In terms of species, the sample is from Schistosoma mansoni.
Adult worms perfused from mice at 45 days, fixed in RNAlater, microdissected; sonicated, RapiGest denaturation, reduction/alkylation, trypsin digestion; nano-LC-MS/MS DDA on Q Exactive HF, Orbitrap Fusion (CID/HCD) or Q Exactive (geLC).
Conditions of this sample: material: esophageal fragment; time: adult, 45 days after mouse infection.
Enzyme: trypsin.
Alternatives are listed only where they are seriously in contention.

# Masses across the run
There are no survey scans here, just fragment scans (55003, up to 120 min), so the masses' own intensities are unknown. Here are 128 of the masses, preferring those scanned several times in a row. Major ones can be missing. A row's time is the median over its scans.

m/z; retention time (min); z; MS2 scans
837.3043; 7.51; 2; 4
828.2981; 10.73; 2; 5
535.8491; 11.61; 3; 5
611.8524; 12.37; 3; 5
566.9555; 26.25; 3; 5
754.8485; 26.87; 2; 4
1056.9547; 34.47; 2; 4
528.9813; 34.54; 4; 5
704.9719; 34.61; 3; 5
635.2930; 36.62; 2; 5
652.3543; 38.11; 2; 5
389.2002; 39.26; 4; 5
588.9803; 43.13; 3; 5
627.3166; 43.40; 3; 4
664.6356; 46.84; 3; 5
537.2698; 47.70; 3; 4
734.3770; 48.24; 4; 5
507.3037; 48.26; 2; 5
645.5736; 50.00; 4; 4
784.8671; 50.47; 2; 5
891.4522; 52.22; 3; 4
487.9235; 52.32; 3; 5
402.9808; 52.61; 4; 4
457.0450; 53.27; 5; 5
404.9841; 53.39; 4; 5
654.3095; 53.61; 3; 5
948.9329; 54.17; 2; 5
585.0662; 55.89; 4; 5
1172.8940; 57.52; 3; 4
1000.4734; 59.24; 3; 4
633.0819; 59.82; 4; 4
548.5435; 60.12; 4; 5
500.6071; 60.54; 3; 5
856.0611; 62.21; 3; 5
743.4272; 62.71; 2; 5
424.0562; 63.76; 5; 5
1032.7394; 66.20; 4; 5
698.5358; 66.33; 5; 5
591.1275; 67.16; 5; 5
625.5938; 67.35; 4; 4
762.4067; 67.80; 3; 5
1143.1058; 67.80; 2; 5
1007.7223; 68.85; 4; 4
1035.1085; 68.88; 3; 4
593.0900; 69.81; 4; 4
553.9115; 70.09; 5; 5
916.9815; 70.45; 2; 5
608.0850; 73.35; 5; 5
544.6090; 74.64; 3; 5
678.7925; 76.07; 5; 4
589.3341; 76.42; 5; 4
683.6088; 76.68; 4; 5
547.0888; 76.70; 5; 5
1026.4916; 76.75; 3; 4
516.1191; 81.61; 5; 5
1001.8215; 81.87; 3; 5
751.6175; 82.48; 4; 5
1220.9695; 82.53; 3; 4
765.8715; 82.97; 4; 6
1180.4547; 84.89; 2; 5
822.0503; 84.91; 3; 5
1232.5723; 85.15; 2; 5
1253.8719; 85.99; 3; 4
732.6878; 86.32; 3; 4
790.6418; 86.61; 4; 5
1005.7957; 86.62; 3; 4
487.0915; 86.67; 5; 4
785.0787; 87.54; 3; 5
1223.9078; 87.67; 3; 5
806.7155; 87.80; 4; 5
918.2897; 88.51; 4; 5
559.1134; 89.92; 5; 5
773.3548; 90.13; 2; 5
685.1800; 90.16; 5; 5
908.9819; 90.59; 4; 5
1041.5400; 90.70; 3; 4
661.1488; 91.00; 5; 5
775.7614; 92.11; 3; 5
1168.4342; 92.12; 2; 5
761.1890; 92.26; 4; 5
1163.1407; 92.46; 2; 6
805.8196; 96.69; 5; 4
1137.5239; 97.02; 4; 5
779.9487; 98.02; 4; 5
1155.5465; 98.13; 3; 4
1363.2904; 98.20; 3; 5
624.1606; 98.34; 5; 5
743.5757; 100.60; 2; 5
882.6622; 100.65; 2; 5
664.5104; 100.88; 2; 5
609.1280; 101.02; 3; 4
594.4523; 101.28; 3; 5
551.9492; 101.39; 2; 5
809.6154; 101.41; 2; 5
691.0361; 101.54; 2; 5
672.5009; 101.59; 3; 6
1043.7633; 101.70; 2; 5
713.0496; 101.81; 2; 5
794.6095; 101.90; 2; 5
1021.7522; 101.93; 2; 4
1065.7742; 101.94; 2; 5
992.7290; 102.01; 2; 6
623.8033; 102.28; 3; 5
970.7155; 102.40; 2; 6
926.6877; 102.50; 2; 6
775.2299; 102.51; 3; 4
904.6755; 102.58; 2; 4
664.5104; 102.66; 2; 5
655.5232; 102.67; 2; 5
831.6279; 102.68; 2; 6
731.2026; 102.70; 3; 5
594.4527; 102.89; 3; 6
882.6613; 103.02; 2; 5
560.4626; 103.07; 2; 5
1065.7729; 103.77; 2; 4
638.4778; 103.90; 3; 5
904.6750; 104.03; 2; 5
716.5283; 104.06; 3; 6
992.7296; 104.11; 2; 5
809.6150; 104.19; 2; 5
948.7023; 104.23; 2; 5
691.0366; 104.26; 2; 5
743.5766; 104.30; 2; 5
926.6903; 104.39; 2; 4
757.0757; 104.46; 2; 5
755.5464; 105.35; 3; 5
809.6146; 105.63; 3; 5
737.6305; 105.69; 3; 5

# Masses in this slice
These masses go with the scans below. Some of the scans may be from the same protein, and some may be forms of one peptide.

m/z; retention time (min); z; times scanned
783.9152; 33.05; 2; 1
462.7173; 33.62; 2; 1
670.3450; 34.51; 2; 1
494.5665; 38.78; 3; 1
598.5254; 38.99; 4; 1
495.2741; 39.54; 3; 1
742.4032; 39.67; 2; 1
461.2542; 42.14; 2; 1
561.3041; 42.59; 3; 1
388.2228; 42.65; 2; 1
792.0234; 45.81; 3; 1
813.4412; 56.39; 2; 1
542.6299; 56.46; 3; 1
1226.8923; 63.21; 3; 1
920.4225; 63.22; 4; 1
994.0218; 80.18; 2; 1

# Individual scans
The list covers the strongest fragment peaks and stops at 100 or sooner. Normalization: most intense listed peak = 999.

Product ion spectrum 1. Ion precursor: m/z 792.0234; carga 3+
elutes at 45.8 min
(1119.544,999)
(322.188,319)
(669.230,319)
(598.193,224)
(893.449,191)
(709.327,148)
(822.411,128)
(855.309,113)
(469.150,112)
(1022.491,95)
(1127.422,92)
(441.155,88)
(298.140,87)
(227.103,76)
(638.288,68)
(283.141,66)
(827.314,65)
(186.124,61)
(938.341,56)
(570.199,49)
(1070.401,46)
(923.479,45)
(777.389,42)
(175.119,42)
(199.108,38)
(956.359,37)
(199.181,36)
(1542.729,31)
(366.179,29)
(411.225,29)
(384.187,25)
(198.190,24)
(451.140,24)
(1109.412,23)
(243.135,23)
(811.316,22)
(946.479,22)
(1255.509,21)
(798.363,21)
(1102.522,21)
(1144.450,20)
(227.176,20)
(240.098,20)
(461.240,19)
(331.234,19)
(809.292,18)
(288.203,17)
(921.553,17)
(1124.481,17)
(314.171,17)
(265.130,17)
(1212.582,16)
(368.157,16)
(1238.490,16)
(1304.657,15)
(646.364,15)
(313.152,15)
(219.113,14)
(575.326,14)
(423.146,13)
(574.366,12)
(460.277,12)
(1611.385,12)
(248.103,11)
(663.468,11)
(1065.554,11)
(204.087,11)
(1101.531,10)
Proposed peptide: C[Pyro-carbamidomethyl]STHEAWTNGKPEALASNDFR
P(correct): 0.70
From: Putative alpha-actinin (G4VBW4), if the peptide is right
Fragment annotation:
m/z 175.12: y(1)
m/z 322.19: y(2)
m/z 219.11: y(3)^2
m/z 638.29: y(5)
m/z 709.33: y(6)
m/z 822.41: y(7)
m/z 893.45: y(8)
m/z 1022.49: y(9)
m/z 1119.54: y(10)
m/z 1304.66: y(12)
m/z 469.15: b(4)
m/z 598.19: b(5)
m/z 669.23: b(6)
m/z 855.31: b(7)
m/z 956.36: b(8)
m/z 1070.40: b(9)
m/z 1127.42: b(10)
m/z 1255.51: b(11)
m/z 1101.53: y(10)-H2O
m/z 1102.52: y(10)-NH3
m/z 451.14: b(4)-H2O
m/z 938.34: b(8)-H2O
m/z 1109.41: b(10)-H2O
m/z 1238.49: b(11)-NH3
m/z 441.16: a(4)
m/z 570.20: a(5)
m/z 827.31: a(7)
m/z 186.12: int(GK)
m/z 199.11: int(PE-CO)
m/z 227.10: int(PE)
m/z 298.14: int(PEA)
m/z 314.17: int(EAL)
m/z 368.16: int(THE)
m/z 411.23: int(PEAL)

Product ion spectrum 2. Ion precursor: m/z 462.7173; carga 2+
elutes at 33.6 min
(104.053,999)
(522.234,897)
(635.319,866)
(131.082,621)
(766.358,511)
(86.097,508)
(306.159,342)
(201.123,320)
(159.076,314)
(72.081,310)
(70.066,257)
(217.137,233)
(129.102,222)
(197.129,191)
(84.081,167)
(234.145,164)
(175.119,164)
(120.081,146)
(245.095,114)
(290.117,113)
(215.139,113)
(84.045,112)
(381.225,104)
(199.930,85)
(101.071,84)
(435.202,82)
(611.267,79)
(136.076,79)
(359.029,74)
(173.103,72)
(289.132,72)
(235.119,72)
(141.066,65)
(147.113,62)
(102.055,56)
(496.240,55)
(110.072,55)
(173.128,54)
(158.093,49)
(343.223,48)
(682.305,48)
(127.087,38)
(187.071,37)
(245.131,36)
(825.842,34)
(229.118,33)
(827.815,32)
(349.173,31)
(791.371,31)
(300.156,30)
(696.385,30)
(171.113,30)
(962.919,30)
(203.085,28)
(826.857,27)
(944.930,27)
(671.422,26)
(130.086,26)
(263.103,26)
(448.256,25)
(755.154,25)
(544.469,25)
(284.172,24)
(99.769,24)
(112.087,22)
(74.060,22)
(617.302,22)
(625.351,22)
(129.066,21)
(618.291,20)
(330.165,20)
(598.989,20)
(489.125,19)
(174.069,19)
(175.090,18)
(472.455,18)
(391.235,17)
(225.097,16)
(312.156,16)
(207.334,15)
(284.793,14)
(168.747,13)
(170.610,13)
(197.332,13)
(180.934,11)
Proposed peptide: SAMLSEMR
P(correct): 0.99
From: Putative alpha-actinin (G4VBW4)
Fragment annotation:
m/z 175.12: y(1)
m/z 306.16: y(2)
m/z 435.20: y(3)
m/z 522.23: y(4)
m/z 635.32: y(5)
m/z 766.36: y(6)
m/z 159.08: b(2)
m/z 290.12: b(3)
m/z 158.09: y(1)-NH3
m/z 289.13: y(2)-NH3
m/z 617.30: y(5)-H2O
m/z 618.29: y(5)-NH3
m/z 141.07: b(2)-H2O
m/z 131.08: a(2)
m/z 173.13: int(LS-CO)
m/z 175.09: int(AM-CO)
m/z 201.12: int(LS)
m/z 203.09: int(AM)
m/z 217.14: int(ML-CO)
m/z 245.13: int(ML)
m/z 312.16: int(LSE-H2O)
m/z 330.17: int(LSE)
m/z 84.05: imm E-H2O
m/z 86.10: imm L/I
m/z 102.06: imm E
m/z 104.05: imm M
m/z 112.09: imm R-NH3

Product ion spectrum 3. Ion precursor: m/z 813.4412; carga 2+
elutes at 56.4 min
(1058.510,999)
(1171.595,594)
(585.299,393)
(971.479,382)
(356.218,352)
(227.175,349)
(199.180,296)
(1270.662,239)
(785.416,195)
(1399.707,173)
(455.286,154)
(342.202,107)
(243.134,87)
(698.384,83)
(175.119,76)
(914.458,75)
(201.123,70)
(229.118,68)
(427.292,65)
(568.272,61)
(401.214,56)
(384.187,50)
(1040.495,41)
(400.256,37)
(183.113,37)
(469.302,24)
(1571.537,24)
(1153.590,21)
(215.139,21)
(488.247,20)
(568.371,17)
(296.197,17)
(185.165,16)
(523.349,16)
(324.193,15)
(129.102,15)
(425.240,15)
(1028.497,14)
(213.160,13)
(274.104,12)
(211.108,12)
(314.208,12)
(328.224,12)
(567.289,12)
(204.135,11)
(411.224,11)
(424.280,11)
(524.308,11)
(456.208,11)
Proposed peptide: LLEVISGESLPSPER
P(correct): 0.99
From: Putative alpha-actinin (G4VBW4)
Fragment annotation:
m/z 175.12: y(1)
m/z 401.21: y(3)
m/z 488.25: y(4)
m/z 585.30: y(5)
m/z 698.38: y(6)
m/z 785.42: y(7)
m/z 914.46: y(8)
m/z 971.48: y(9)
m/z 1058.51: y(10)
m/z 1171.60: y(11)
m/z 1270.66: y(12)
m/z 1399.71: y(13)
m/z 227.18: b(2)
m/z 356.22: b(3)
m/z 455.29: b(4)
m/z 568.37: b(5)
m/z 384.19: y(3)-NH3
m/z 567.29: y(5)-H2O
m/z 568.27: y(5)-NH3
m/z 1040.50: y(10)-H2O
m/z 1153.59: y(11)-H2O
m/z 199.18: a(2)
m/z 328.22: a(3)
m/z 427.29: a(4)
m/z 183.11: int(IS-H2O)
m/z 185.17: int(VI-CO)
m/z 201.12: int(IS)
m/z 211.11: int(EV-H2O)
m/z 213.16: int(VI)
m/z 215.14: int(LE-CO)
m/z 229.12: int(EV)
m/z 243.13: int(LE)
m/z 274.10: int(SGE)
m/z 324.19: int(LEV-H2O)
m/z 342.20: int(LEV)

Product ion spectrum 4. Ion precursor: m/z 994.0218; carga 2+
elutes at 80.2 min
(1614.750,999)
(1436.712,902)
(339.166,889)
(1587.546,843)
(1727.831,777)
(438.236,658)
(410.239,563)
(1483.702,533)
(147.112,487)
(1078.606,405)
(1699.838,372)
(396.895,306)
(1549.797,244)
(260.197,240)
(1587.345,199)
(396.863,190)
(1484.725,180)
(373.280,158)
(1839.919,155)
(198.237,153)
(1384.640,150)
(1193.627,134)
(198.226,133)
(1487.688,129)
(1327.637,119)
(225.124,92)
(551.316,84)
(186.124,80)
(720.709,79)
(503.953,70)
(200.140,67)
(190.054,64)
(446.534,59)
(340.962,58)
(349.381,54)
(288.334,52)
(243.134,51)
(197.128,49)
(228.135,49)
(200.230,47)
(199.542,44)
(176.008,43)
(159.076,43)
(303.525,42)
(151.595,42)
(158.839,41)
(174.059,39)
Proposed peptide: [Gln->pyro-Glu]-QINVIENDFRDGVMLIK
P(correct): 0.99
From: Putative alpha-actinin (G4VBW4)
Fragment annotation:
m/z 147.11: y(1)
m/z 260.20: y(2)
m/z 373.28: y(3)
m/z 1078.61: y(9)
m/z 1193.63: y(10)
m/z 1436.71: y(12)
m/z 1549.80: y(13)
m/z 225.12: b(2)
m/z 339.17: b(3)
m/z 438.24: b(4)
m/z 551.32: b(5)
m/z 1327.64: b(11)
m/z 1384.64: b(12)
m/z 1483.70: b(13)
m/z 1614.75: b(14)
m/z 1727.83: b(15)
m/z 197.13: a(2)
m/z 410.24: a(4)
m/z 1699.84: a(15)
m/z 200.14: int(IN-CO)
m/z 228.14: int(IN)
m/z 243.13: int(IE)

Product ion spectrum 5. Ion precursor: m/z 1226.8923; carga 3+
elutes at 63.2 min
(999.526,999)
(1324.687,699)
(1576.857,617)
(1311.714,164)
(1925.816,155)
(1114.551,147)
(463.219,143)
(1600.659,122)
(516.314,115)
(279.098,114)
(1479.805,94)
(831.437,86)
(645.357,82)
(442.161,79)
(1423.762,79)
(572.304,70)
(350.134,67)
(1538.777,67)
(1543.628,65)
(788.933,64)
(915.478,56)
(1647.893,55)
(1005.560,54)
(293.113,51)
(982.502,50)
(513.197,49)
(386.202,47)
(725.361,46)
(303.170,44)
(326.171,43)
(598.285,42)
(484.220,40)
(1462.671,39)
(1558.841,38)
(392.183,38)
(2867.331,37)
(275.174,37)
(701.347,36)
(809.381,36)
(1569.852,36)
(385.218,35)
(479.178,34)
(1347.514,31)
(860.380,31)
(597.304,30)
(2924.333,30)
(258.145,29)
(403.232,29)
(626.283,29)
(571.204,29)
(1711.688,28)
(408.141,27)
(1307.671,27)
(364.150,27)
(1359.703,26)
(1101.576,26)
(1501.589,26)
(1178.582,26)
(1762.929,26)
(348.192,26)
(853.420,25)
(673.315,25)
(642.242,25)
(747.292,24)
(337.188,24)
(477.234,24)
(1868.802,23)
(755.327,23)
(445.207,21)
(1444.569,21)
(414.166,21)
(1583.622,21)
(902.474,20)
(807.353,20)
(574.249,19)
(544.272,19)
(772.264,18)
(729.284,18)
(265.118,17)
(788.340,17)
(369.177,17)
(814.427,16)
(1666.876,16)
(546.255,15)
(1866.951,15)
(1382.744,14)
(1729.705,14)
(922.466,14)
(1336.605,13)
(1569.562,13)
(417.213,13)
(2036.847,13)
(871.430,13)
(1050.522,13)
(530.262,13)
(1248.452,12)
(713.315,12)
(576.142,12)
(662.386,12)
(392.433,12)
Proposed peptide: AIYDYEGPVDDDDDVESNKDVPIDPAWELQQK
P(correct): 0.99
From: Putative alpha-actinin (G4VBW4)
Fragment annotation:
m/z 275.17: y(2)
m/z 403.23: y(3)
m/z 516.31: y(4)
m/z 645.36: y(5)
m/z 831.44: y(6)
m/z 902.47: y(7)
m/z 999.53: y(8)
m/z 1114.55: y(9)
m/z 1324.69: y(11)
m/z 1423.76: y(12)
m/z 1538.78: y(13)
m/z 1666.88: y(14)
m/z 2867.33: y(25)
m/z 2924.33: y(26)
m/z 1462.67: y(26)^2
m/z 348.19: b(3)
m/z 463.22: b(4)
m/z 626.28: b(5)
m/z 755.33: b(6)
m/z 1583.62: b(14)
m/z 258.15: y(2)-NH3
m/z 385.22: y(3)-H2O
m/z 386.20: y(3)-NH3
m/z 982.50: y(8)-NH3
m/z 1307.67: y(11)-NH3
m/z 1762.93: y(15)-H2O
m/z 445.21: b(4)-H2O
m/z 598.29: a(5)
m/z 265.12: int(YE-CO)
m/z 279.10: int(YD)
m/z 293.11: int(YE)
m/z 326.17: int(PID)
m/z 350.13: int(YEG)
m/z 369.18: int(GPVD)
m/z 392.18: int(IYD)
m/z 408.14: int(DYE)
m/z 442.16: int(YDY)
m/z 484.22: int(PAWE)
m/z 571.20: int(YDYE)
m/z 597.30: int(PAWEL)
m/z 725.36: int(PAWELQ)
Further peaks fit a co-eluting peptide: FTIDSQDAPPAPLSVTIEGPAEAK, 2+, precursor 1227.63. Ions: b(4) 477.23, y(6) 572.30, y(7) 701.35, b(7) 807.35, y(8) 814.43, y(9) 915.48, y(11) 1101.58, y(13) 1311.71, y(15) 1479.81, y(16) 1576.86, y(17) 1647.89

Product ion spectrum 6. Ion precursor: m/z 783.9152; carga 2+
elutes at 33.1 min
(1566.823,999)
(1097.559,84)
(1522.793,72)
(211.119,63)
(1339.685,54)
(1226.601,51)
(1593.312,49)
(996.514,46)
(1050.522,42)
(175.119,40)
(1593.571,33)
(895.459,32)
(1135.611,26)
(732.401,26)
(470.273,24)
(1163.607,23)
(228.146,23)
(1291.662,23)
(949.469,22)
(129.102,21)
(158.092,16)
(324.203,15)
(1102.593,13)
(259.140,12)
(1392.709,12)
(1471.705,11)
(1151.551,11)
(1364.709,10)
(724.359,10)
Proposed peptide: ARLETTYNTLQTR
P(correct): 0.99
From: Putative alpha-actinin (G4VBW4)
Fragment annotation:
m/z 175.12: y(1)
m/z 732.40: y(6)
m/z 895.46: y(7)
m/z 996.51: y(8)
m/z 1097.56: y(9)
m/z 1226.60: y(10)
m/z 1339.69: y(11)
m/z 228.15: b(2)
m/z 470.27: b(4)
m/z 949.47: b(8)
m/z 1050.52: b(9)
m/z 1163.61: b(10)
m/z 1291.66: b(11)
m/z 1392.71: b(12)
m/z 158.09: y(1)-NH3
m/z 259.14: y(2)-NH3
m/z 211.12: b(2)-NH3
m/z 324.20: b(3)-NH3
m/z 1135.61: a(10)
m/z 1364.71: a(12)
m/z 1566.82: parent

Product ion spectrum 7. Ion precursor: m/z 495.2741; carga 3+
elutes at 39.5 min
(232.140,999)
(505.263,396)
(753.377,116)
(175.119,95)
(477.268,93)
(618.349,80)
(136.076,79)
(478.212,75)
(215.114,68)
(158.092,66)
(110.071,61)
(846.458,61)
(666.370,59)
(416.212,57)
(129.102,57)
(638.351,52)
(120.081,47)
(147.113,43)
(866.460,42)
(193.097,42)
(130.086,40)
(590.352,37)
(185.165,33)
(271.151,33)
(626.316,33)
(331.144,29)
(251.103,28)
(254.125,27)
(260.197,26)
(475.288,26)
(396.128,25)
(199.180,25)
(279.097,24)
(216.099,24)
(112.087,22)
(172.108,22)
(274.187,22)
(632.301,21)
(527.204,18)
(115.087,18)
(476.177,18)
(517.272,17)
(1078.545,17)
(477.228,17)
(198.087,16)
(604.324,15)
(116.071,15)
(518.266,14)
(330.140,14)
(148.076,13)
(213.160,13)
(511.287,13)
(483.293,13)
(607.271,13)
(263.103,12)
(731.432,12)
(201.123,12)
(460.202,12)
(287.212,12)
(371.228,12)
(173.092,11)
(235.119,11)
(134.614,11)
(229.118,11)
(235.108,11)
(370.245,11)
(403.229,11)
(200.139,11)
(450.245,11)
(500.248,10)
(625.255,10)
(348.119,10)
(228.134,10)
Proposed peptide: NRPHLIDYSQLK
P(correct): 0.99
From: Putative alpha-actinin (G4VBW4)
Fragment annotation:
m/z 147.11: y(1)
m/z 260.20: y(2)
m/z 475.29: y(4)
m/z 638.35: y(5)
m/z 753.38: y(6)
m/z 866.46: y(7)
m/z 271.15: b(2)
m/z 505.26: b(4)
m/z 618.35: b(5)
m/z 731.43: b(6)
m/z 846.46: b(7)
m/z 129.10: y(1)-H2O
m/z 130.09: y(1)-NH3
m/z 370.25: y(3)-H2O
m/z 371.23: y(3)-NH3
m/z 254.13: b(2)-NH3
m/z 1078.55: b(9)-H2O
m/z 477.27: a(4)
m/z 590.35: a(5)
m/z 110.07: imm H
m/z 112.09: imm R-NH3
m/z 136.08: imm Y

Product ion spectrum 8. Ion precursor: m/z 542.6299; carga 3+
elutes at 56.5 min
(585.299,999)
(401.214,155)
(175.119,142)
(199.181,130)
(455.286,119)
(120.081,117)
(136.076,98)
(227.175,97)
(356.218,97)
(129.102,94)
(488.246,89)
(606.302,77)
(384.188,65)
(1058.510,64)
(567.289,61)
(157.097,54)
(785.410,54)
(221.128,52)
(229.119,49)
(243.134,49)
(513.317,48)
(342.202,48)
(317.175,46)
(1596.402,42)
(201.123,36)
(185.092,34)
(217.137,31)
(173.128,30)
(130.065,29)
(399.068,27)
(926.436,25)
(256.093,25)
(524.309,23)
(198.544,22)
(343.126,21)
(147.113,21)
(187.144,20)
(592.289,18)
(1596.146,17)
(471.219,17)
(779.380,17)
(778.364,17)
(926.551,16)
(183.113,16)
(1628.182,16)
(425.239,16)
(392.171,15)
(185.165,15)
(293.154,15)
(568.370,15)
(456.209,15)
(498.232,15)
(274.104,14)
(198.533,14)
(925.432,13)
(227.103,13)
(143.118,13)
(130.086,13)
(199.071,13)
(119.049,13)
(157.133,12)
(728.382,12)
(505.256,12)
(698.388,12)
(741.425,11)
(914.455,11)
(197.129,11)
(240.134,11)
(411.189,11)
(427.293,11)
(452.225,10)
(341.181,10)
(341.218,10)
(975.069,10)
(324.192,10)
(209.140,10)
The same neutral mass as scan 3, at another charge and at about the same time. Recurring here: that scan's y(1), y(3), y(4), y(5), y(6), y(7), y(8) and y(10).
Proposed peptide: LLEVISGESLPSPER
P(correct): 0.99
From: Putative alpha-actinin (G4VBW4)
Fragment annotation:
m/z 175.12: y(1)
m/z 401.21: y(3)
m/z 488.25: y(4)
m/z 585.30: y(5)
m/z 293.15: y(5)^2
m/z 698.39: y(6)
m/z 785.41: y(7)
m/z 914.46: y(8)
m/z 1058.51: y(10)
m/z 227.18: b(2)
m/z 356.22: b(3)
m/z 455.29: b(4)
m/z 568.37: b(5)
m/z 384.19: y(3)-NH3
m/z 471.22: y(4)-NH3
m/z 567.29: y(5)-H2O
m/z 341.18: y(6)-NH3^2
m/z 199.18: a(2)
m/z 427.29: a(4)
m/z 157.10: int(PS-CO)
m/z 173.13: int(IS-CO)
m/z 183.11: int(IS-H2O)
m/z 185.09: int(PS)
m/z 201.12: int(IS)
m/z 227.10: int(PE)
m/z 229.12: int(EV)
m/z 243.13: int(LE)
m/z 256.09: int(SGE-H2O)
m/z 274.10: int(SGE)
m/z 324.19: int(LEV-H2O)
m/z 342.20: int(LEV)
m/z 411.19: int(PSPE)

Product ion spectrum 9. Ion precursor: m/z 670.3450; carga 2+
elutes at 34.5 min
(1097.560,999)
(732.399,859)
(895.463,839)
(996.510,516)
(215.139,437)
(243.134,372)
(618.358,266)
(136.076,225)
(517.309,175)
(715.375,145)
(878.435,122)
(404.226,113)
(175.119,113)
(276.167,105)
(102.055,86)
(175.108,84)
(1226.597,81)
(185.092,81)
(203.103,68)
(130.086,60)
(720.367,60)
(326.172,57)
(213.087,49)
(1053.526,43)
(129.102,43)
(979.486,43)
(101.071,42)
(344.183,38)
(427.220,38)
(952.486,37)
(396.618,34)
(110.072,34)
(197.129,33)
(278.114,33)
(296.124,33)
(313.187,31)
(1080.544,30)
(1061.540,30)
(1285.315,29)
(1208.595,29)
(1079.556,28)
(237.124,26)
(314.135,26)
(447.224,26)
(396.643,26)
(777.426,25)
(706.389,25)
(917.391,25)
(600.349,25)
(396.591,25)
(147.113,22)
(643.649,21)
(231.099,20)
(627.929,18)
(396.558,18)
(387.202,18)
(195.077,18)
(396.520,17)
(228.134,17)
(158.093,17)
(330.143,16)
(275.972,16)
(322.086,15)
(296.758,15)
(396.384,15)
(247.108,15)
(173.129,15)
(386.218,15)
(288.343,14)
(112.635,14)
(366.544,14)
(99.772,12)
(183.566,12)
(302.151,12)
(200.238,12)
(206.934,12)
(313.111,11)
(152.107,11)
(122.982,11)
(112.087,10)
Relative to scan 6, this peptide measures about 227.14 Da lighter. The peaks in common include that scan's y(1), y(6), y(7), y(8), y(9) and y(10). Shifted by that mass: scan 6's b(4) to 243.13 (b(2) here).
Proposed peptide: LETTYNTLQTR
P(correct): 0.99
From: Putative alpha-actinin (G4VBW4)
Fragment annotation:
m/z 175.12: y(1)
m/z 276.17: y(2)
m/z 404.23: y(3)
m/z 517.31: y(4)
m/z 618.36: y(5)
m/z 732.40: y(6)
m/z 895.46: y(7)
m/z 996.51: y(8)
m/z 1097.56: y(9)
m/z 1226.60: y(10)
m/z 243.13: b(2)
m/z 344.18: b(3)
m/z 158.09: y(1)-NH3
m/z 386.22: y(3)-H2O
m/z 387.20: y(3)-NH3
m/z 600.35: y(5)-H2O
m/z 715.38: y(6)-NH3
m/z 878.44: y(7)-NH3
m/z 979.49: y(8)-NH3
m/z 1079.56: y(9)-H2O
m/z 1208.60: y(10)-H2O
m/z 326.17: b(3)-H2O
m/z 427.22: b(4)-H2O
m/z 215.14: a(2)
m/z 175.11: int(TT-CO)
m/z 185.09: int(TT-H2O)
m/z 203.10: int(TT)
m/z 213.09: int(ET-H2O)
m/z 231.10: int(ET)
m/z 278.11: int(YN)
m/z 101.07: imm Q
m/z 102.06: imm E
m/z 112.09: imm R-NH3
m/z 136.08: imm Y

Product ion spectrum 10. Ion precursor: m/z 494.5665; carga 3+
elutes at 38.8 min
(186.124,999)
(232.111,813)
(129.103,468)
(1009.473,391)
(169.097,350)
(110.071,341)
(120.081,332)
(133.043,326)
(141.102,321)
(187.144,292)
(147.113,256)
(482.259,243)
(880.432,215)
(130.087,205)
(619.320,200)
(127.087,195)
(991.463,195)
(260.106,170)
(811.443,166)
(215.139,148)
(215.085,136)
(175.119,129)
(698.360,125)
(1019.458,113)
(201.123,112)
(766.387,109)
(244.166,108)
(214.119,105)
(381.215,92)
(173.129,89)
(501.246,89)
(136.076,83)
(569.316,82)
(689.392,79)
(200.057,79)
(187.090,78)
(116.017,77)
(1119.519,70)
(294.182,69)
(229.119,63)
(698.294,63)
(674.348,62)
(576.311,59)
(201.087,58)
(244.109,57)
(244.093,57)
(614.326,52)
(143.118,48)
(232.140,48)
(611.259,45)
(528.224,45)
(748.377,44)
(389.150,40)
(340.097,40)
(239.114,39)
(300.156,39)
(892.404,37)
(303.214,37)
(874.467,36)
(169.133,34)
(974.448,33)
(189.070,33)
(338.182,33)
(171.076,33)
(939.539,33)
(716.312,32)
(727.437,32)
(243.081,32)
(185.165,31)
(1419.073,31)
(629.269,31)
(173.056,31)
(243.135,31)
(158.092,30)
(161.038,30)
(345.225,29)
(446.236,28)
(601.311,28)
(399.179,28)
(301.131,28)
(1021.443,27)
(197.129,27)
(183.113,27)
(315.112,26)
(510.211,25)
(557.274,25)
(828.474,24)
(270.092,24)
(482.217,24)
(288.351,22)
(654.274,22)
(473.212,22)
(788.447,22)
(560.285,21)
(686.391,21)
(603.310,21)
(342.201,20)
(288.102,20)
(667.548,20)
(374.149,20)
Proposed peptide: NVC[Carbamidomethyl]VENFHTSFK
P(correct): 0.99
From: Putative alpha-actinin (G4VBW4)
Fragment annotation:
m/z 147.11: y(1)
m/z 294.18: y(2)
m/z 381.22: y(3)
m/z 482.26: y(4)
m/z 619.32: y(5)
m/z 766.39: y(6)
m/z 880.43: y(7)
m/z 1009.47: y(8)
m/z 214.12: b(2)
m/z 374.15: b(3)
m/z 129.10: y(1)-H2O
m/z 130.09: y(1)-NH3
m/z 601.31: y(5)-H2O
m/z 748.38: y(6)-H2O
m/z 991.46: y(8)-H2O
m/z 698.29: b(6)-H2O
m/z 186.12: a(2)
m/z 389.15: int(C[Carbamidomethyl]VE)
m/z 399.18: int(NFH)
m/z 473.21: int(FHTS)
m/z 528.22: int(ENFH)
m/z 110.07: imm H
m/z 120.08: imm F
m/z 133.04: imm C(cam)

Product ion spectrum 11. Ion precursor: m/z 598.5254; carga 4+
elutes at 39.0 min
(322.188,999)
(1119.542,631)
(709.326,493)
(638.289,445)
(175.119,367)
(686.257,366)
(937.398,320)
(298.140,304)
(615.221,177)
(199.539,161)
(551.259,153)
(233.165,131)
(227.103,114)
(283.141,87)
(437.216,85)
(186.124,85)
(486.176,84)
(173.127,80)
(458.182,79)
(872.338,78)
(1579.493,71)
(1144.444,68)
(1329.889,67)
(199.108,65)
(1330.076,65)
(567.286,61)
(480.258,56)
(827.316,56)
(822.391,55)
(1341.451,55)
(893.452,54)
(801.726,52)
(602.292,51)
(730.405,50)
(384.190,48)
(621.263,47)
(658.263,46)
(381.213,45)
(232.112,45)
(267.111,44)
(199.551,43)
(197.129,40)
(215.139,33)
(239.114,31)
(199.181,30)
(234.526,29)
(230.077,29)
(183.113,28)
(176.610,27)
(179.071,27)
Proposed peptide: C[Carbamidomethyl]STHEAWTNGKPEALASNDFR
P(correct): 0.99
From: Putative alpha-actinin (G4VBW4)
Fragment annotation:
m/z 175.12: y(1)
m/z 322.19: y(2)
m/z 437.22: y(3)
m/z 551.26: y(4)
m/z 638.29: y(5)
m/z 709.33: y(6)
m/z 893.45: y(8)
m/z 1119.54: y(10)
m/z 486.18: b(4)
m/z 615.22: b(5)
m/z 686.26: b(6)
m/z 872.34: b(7)
m/z 1144.44: b(10)
m/z 621.26: y(5)-NH3
m/z 458.18: a(4)
m/z 658.26: a(6)
m/z 186.12: int(GK)
m/z 199.11: int(PE-CO)
m/z 227.10: int(PE)
m/z 230.08: int(ND)
m/z 239.11: int(TH)
m/z 267.11: int(HE)
m/z 298.14: int(PEA)

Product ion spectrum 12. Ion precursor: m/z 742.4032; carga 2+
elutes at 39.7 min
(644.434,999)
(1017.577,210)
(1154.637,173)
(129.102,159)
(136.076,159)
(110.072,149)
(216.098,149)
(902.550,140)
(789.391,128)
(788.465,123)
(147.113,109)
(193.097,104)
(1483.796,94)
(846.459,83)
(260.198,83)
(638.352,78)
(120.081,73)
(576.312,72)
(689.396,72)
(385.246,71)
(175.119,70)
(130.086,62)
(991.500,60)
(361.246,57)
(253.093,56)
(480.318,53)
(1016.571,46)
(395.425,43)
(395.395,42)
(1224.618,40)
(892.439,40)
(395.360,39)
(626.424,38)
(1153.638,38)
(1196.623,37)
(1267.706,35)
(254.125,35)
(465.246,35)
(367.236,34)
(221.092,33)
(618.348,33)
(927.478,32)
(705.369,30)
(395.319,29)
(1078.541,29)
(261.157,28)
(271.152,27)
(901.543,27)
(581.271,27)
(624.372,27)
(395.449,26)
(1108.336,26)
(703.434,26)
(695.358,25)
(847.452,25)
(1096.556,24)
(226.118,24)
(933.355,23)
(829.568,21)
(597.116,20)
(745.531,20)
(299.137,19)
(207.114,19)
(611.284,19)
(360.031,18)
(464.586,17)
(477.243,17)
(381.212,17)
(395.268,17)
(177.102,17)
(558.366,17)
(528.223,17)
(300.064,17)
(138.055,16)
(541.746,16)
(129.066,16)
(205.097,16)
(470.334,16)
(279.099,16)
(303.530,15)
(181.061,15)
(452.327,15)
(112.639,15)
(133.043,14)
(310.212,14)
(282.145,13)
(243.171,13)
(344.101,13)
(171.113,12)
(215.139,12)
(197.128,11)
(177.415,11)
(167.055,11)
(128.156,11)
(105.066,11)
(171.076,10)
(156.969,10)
Same neutral mass as scan 7, in a different charge state and at about the same time. The peaks in common include scan 7's b(2), b(5), b(7), y(1), y(2) and y(5).
Proposed peptide: NRPHLIDYSQLK
P(correct): 0.99
From: Putative alpha-actinin (G4VBW4)
Fragment annotation:
m/z 147.11: y(1)
m/z 260.20: y(2)
m/z 638.35: y(5)
m/z 271.15: b(2)
m/z 618.35: b(5)
m/z 846.46: b(7)
m/z 1096.56: b(9)
m/z 1224.62: b(10)
m/z 129.10: y(1)-H2O
m/z 130.09: y(1)-NH3
m/z 243.17: y(2)-NH3
m/z 1196.62: y(10)-NH3
m/z 254.13: b(2)-NH3
m/z 1078.54: b(9)-H2O
m/z 1483.80: parent
m/z 110.07: imm H
m/z 136.08: imm Y
Further peaks fit a co-eluting peptide: SQIHDIVLVGGSTR, 2+, precursor 741.41. Ions: y(1) 175.12, b(2) 216.10, y(5) 477.24, y(6) 576.31, b(5) 581.27, y(7) 689.40, y(8) 788.47, y(9) 901.54, y(10) 1016.57, y(11) 1153.64

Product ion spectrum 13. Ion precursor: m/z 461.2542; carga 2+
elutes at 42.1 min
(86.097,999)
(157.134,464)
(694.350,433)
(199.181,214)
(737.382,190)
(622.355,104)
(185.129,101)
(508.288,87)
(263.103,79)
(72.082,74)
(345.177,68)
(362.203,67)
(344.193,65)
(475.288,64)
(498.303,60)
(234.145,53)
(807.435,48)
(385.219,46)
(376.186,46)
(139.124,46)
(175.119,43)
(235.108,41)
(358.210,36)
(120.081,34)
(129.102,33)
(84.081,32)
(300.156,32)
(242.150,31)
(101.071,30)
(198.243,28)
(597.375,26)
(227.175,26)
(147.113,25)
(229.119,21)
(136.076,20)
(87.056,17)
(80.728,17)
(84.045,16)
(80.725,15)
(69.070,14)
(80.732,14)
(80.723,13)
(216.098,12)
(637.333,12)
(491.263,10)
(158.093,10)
Proposed peptide: ALDFIQSK
P(correct): 0.99
From: Putative alpha-actinin (G4VBW4)
Fragment annotation:
m/z 147.11: y(1)
m/z 234.15: y(2)
m/z 362.20: y(3)
m/z 475.29: y(4)
m/z 622.36: y(5)
m/z 737.38: y(6)
m/z 185.13: b(2)
m/z 300.16: b(3)
m/z 129.10: y(1)-H2O
m/z 344.19: y(3)-H2O
m/z 345.18: y(3)-NH3
m/z 157.13: a(2)
m/z 216.10: int(QS)
m/z 229.12: int(LD)
m/z 235.11: int(DF-CO)
m/z 242.15: int(IQ)
m/z 263.10: int(DF)
m/z 376.19: int(LDF)
m/z 84.05: imm Q-NH3
m/z 84.08: imm K-NH3
m/z 86.10: imm L/I
m/z 101.07: imm Q
m/z 120.08: imm F
Further peaks fit a co-eluting peptide: LIGEYGLR, 2+, precursor 460.76. Ions: y(1) 175.12, b(2) 227.18, y(4) 508.29, y(5) 637.33, y(6) 694.35, y(7) 807.44

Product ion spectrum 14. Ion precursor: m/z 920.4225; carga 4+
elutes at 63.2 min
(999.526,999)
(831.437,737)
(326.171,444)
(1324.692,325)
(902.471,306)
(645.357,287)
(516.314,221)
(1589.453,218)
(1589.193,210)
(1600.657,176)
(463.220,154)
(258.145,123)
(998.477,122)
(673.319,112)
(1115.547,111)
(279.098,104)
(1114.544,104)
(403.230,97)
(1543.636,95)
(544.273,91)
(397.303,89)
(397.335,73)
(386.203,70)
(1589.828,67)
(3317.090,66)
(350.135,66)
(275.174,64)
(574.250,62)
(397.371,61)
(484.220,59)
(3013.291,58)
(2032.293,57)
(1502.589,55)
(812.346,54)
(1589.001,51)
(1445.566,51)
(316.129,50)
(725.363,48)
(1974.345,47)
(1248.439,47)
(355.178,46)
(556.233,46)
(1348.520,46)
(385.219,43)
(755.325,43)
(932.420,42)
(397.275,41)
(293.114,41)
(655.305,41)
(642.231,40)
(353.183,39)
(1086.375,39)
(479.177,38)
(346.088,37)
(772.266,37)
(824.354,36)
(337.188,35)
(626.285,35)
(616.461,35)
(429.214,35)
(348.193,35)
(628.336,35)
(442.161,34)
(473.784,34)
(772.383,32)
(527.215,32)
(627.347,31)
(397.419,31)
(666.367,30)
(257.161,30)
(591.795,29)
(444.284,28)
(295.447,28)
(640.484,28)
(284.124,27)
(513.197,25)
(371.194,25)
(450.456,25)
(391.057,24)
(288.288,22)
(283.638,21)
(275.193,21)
Same neutral mass as scan 5, in a different charge state and at about the same time. The peaks in common include scan 5's y(2), y(3), y(4), y(5), y(6), y(7), y(8) and y(11).
Proposed peptide: AIYDYEGPVDDDDDVESNKDVPIDPAWELQQK
P(correct): 0.90
From: Putative alpha-actinin (G4VBW4)
Fragment annotation:
m/z 275.17: y(2)
m/z 403.23: y(3)
m/z 516.31: y(4)
m/z 645.36: y(5)
m/z 831.44: y(6)
m/z 902.47: y(7)
m/z 999.53: y(8)
m/z 1324.69: y(11)
m/z 348.19: b(3)
m/z 463.22: b(4)
m/z 626.29: b(5)
m/z 755.33: b(6)
m/z 812.35: b(7)
m/z 257.16: y(2)-H2O
m/z 258.15: y(2)-NH3
m/z 385.22: y(3)-H2O
m/z 386.20: y(3)-NH3
m/z 627.35: y(5)-H2O
m/z 628.34: y(5)-NH3
m/z 279.10: int(YD)
m/z 284.12: int(EGP)
m/z 293.11: int(YE)
m/z 316.13: int(WE)
m/z 326.17: int(PID)
m/z 346.09: int(DDD)
m/z 350.14: int(YEG)
m/z 353.18: int(ELQ-H2O)
m/z 355.18: int(PAW)
m/z 371.19: int(ELQ)
m/z 429.21: int(WEL)
m/z 442.16: int(YDY)
m/z 484.22: int(PAWE)
m/z 725.36: int(PAWELQ)

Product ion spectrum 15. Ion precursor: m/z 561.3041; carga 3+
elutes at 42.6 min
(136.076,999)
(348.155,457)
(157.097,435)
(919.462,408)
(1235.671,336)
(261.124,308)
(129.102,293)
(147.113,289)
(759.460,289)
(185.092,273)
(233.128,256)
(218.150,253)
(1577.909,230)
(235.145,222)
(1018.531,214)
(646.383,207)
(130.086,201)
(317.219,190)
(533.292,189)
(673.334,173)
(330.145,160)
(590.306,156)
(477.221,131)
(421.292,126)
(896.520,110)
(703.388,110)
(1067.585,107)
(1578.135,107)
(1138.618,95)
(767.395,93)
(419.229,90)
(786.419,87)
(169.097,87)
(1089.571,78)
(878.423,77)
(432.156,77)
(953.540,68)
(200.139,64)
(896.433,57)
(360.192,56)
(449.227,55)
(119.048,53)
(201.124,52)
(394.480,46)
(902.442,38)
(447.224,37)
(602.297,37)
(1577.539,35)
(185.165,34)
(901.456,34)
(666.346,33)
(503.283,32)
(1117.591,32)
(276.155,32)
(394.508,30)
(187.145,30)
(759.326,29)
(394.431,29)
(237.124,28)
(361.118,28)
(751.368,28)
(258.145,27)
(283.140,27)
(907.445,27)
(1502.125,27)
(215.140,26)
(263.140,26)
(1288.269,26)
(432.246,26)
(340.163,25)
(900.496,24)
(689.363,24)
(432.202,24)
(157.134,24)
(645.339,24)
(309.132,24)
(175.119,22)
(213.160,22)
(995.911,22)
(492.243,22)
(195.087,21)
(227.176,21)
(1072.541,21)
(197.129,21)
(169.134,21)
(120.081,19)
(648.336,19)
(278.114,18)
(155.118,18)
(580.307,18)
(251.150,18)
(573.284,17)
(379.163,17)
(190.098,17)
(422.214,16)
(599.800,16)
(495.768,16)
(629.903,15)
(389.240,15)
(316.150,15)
Proposed peptide: SPYVPANGHLITDVAK
P(correct): 0.99
From: Putative alpha-actinin (G4VBW4)
Fragment annotation:
m/z 147.11: y(1)
m/z 218.15: y(2)
m/z 317.22: y(3)
m/z 432.25: y(4)
m/z 533.29: y(5)
m/z 646.38: y(6)
m/z 759.46: y(7)
m/z 896.52: y(8)
m/z 953.54: y(9)
m/z 1067.59: y(10)
m/z 1138.62: y(11)
m/z 1235.67: y(12)
m/z 185.09: b(2)
m/z 348.16: b(3)
m/z 447.22: b(4)
m/z 129.10: y(1)-H2O
m/z 130.09: y(1)-NH3
m/z 200.14: y(2)-H2O
m/z 201.12: y(2)-NH3
m/z 258.15: y(5)-H2O^2
m/z 330.15: b(3)-H2O
m/z 157.10: a(2)
m/z 419.23: a(4)
m/z 169.10: int(PA)
m/z 169.13: int(VP-CO)
m/z 187.15: int(IT-CO)
m/z 195.09: int(GH)
m/z 197.13: int(VP)
m/z 215.14: int(IT)
m/z 227.18: int(LI)
m/z 233.13: int(PY-CO)
m/z 235.15: int(YV-CO)
m/z 251.15: int(HL)
m/z 261.12: int(PY)
m/z 263.14: int(YV)
m/z 283.14: int(PAN)
m/z 309.13: int(NGH)
m/z 316.15: int(TDV)
m/z 340.16: int(PANG)
m/z 360.19: int(PYV)
m/z 422.21: int(NGHL)
m/z 477.22: int(PANGH)
m/z 590.31: int(PANGHL)
m/z 136.08: imm Y

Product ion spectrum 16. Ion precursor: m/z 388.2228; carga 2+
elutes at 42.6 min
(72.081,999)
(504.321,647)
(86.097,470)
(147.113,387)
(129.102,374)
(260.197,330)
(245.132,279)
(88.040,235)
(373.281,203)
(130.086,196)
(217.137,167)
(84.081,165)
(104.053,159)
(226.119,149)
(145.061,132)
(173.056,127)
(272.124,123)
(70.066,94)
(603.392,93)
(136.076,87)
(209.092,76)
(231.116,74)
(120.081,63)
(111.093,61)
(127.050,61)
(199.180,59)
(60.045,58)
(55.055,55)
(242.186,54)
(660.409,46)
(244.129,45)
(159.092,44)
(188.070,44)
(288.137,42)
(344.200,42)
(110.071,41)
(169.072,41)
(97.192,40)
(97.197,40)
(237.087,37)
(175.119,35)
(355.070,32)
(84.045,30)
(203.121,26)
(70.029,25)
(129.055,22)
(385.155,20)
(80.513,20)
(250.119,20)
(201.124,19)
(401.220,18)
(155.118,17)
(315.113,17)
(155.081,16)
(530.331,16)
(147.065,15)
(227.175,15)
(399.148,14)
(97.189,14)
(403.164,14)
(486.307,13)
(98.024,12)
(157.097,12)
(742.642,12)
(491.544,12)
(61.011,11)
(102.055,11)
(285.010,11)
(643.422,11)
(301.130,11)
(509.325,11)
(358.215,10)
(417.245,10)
Against scan 4, the neutral mass is about 1211.60 Da lighter. Recurring here: scan 4's y(1), y(2) and y(3).
Proposed peptide: DGVMLIK
P(correct): 0.99
From: Putative alpha-actinin (G4VBW4)
Fragment annotation:
m/z 147.11: y(1)
m/z 260.20: y(2)
m/z 373.28: y(3)
m/z 504.32: y(4)
m/z 603.39: y(5)
m/z 660.41: y(6)
m/z 173.06: b(2)
m/z 272.12: b(3)
m/z 403.16: b(4)
m/z 129.10: y(1)-H2O
m/z 130.09: y(1)-NH3
m/z 242.19: y(2)-H2O
m/z 486.31: y(4)-H2O
m/z 385.16: b(4)-H2O
m/z 88.04: a(1)
m/z 145.06: a(2)
m/z 244.13: a(3)
m/z 157.10: int(GV)
m/z 199.18: int(LI-CO)
m/z 203.12: int(VM-CO)
m/z 217.14: int(ML-CO)
m/z 227.18: int(LI)
m/z 231.12: int(VM)
m/z 245.13: int(ML)
m/z 288.14: int(GVM)
m/z 344.20: int(VML)
m/z 358.22: int(MLI)
m/z 401.22: int(GVML)
m/z 72.08: imm V
m/z 84.08: imm K-NH3
m/z 86.10: imm L/I
m/z 104.05: imm M

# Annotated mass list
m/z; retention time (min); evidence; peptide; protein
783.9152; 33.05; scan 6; ARLETTYNTLQTR; Putative alpha-actinin (G4VBW4)
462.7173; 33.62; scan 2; SAMLSEMR; Putative alpha-actinin (G4VBW4)
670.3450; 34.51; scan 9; LETTYNTLQTR; Putative alpha-actinin (G4VBW4)
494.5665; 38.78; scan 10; NVC[Carbamidomethyl]VENFHTSFK; Putative alpha-actinin (G4VBW4)
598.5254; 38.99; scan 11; C[Carbamidomethyl]STHEAWTNGKPEALASNDFR; Putative alpha-actinin (G4VBW4)
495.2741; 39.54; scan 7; NRPHLIDYSQLK; Putative alpha-actinin (G4VBW4)
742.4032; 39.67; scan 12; NRPHLIDYSQLK; Putative alpha-actinin (G4VBW4)
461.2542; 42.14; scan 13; ALDFIQSK; Putative alpha-actinin (G4VBW4)
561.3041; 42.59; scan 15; SPYVPANGHLITDVAK; Putative alpha-actinin (G4VBW4)
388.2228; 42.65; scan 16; DGVMLIK; Putative alpha-actinin (G4VBW4)
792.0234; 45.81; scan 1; C[Pyro-carbamidomethyl]STHEAWTNGKPEALASNDFR (uncertain); Putative alpha-actinin (G4VBW4), if the peptide is right
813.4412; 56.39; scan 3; LLEVISGESLPSPER; Putative alpha-actinin (G4VBW4)
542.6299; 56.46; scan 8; LLEVISGESLPSPER; Putative alpha-actinin (G4VBW4)
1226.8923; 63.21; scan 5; AIYDYEGPVDDDDDVESNKDVPIDPAWELQQK; Putative alpha-actinin (G4VBW4)
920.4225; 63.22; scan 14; AIYDYEGPVDDDDDVESNKDVPIDPAWELQQK; Putative alpha-actinin (G4VBW4)
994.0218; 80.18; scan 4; [Gln->pyro-Glu]-QINVIENDFRDGVMLIK; Putative alpha-actinin (G4VBW4)

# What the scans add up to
- Scans 2, 3, 4, 5, 6, 7, 8, 9, 10, 11, 12, 13, 14, 15 and 16: 12 peptides of Putative alpha-actinin (G4VBW4). These scans cover residues 2-33, 50-81, 95-102, 162-173, 185-196, 331-343, 350-365 and 402-430 of its 906 residues. Scan 1 may belong here too.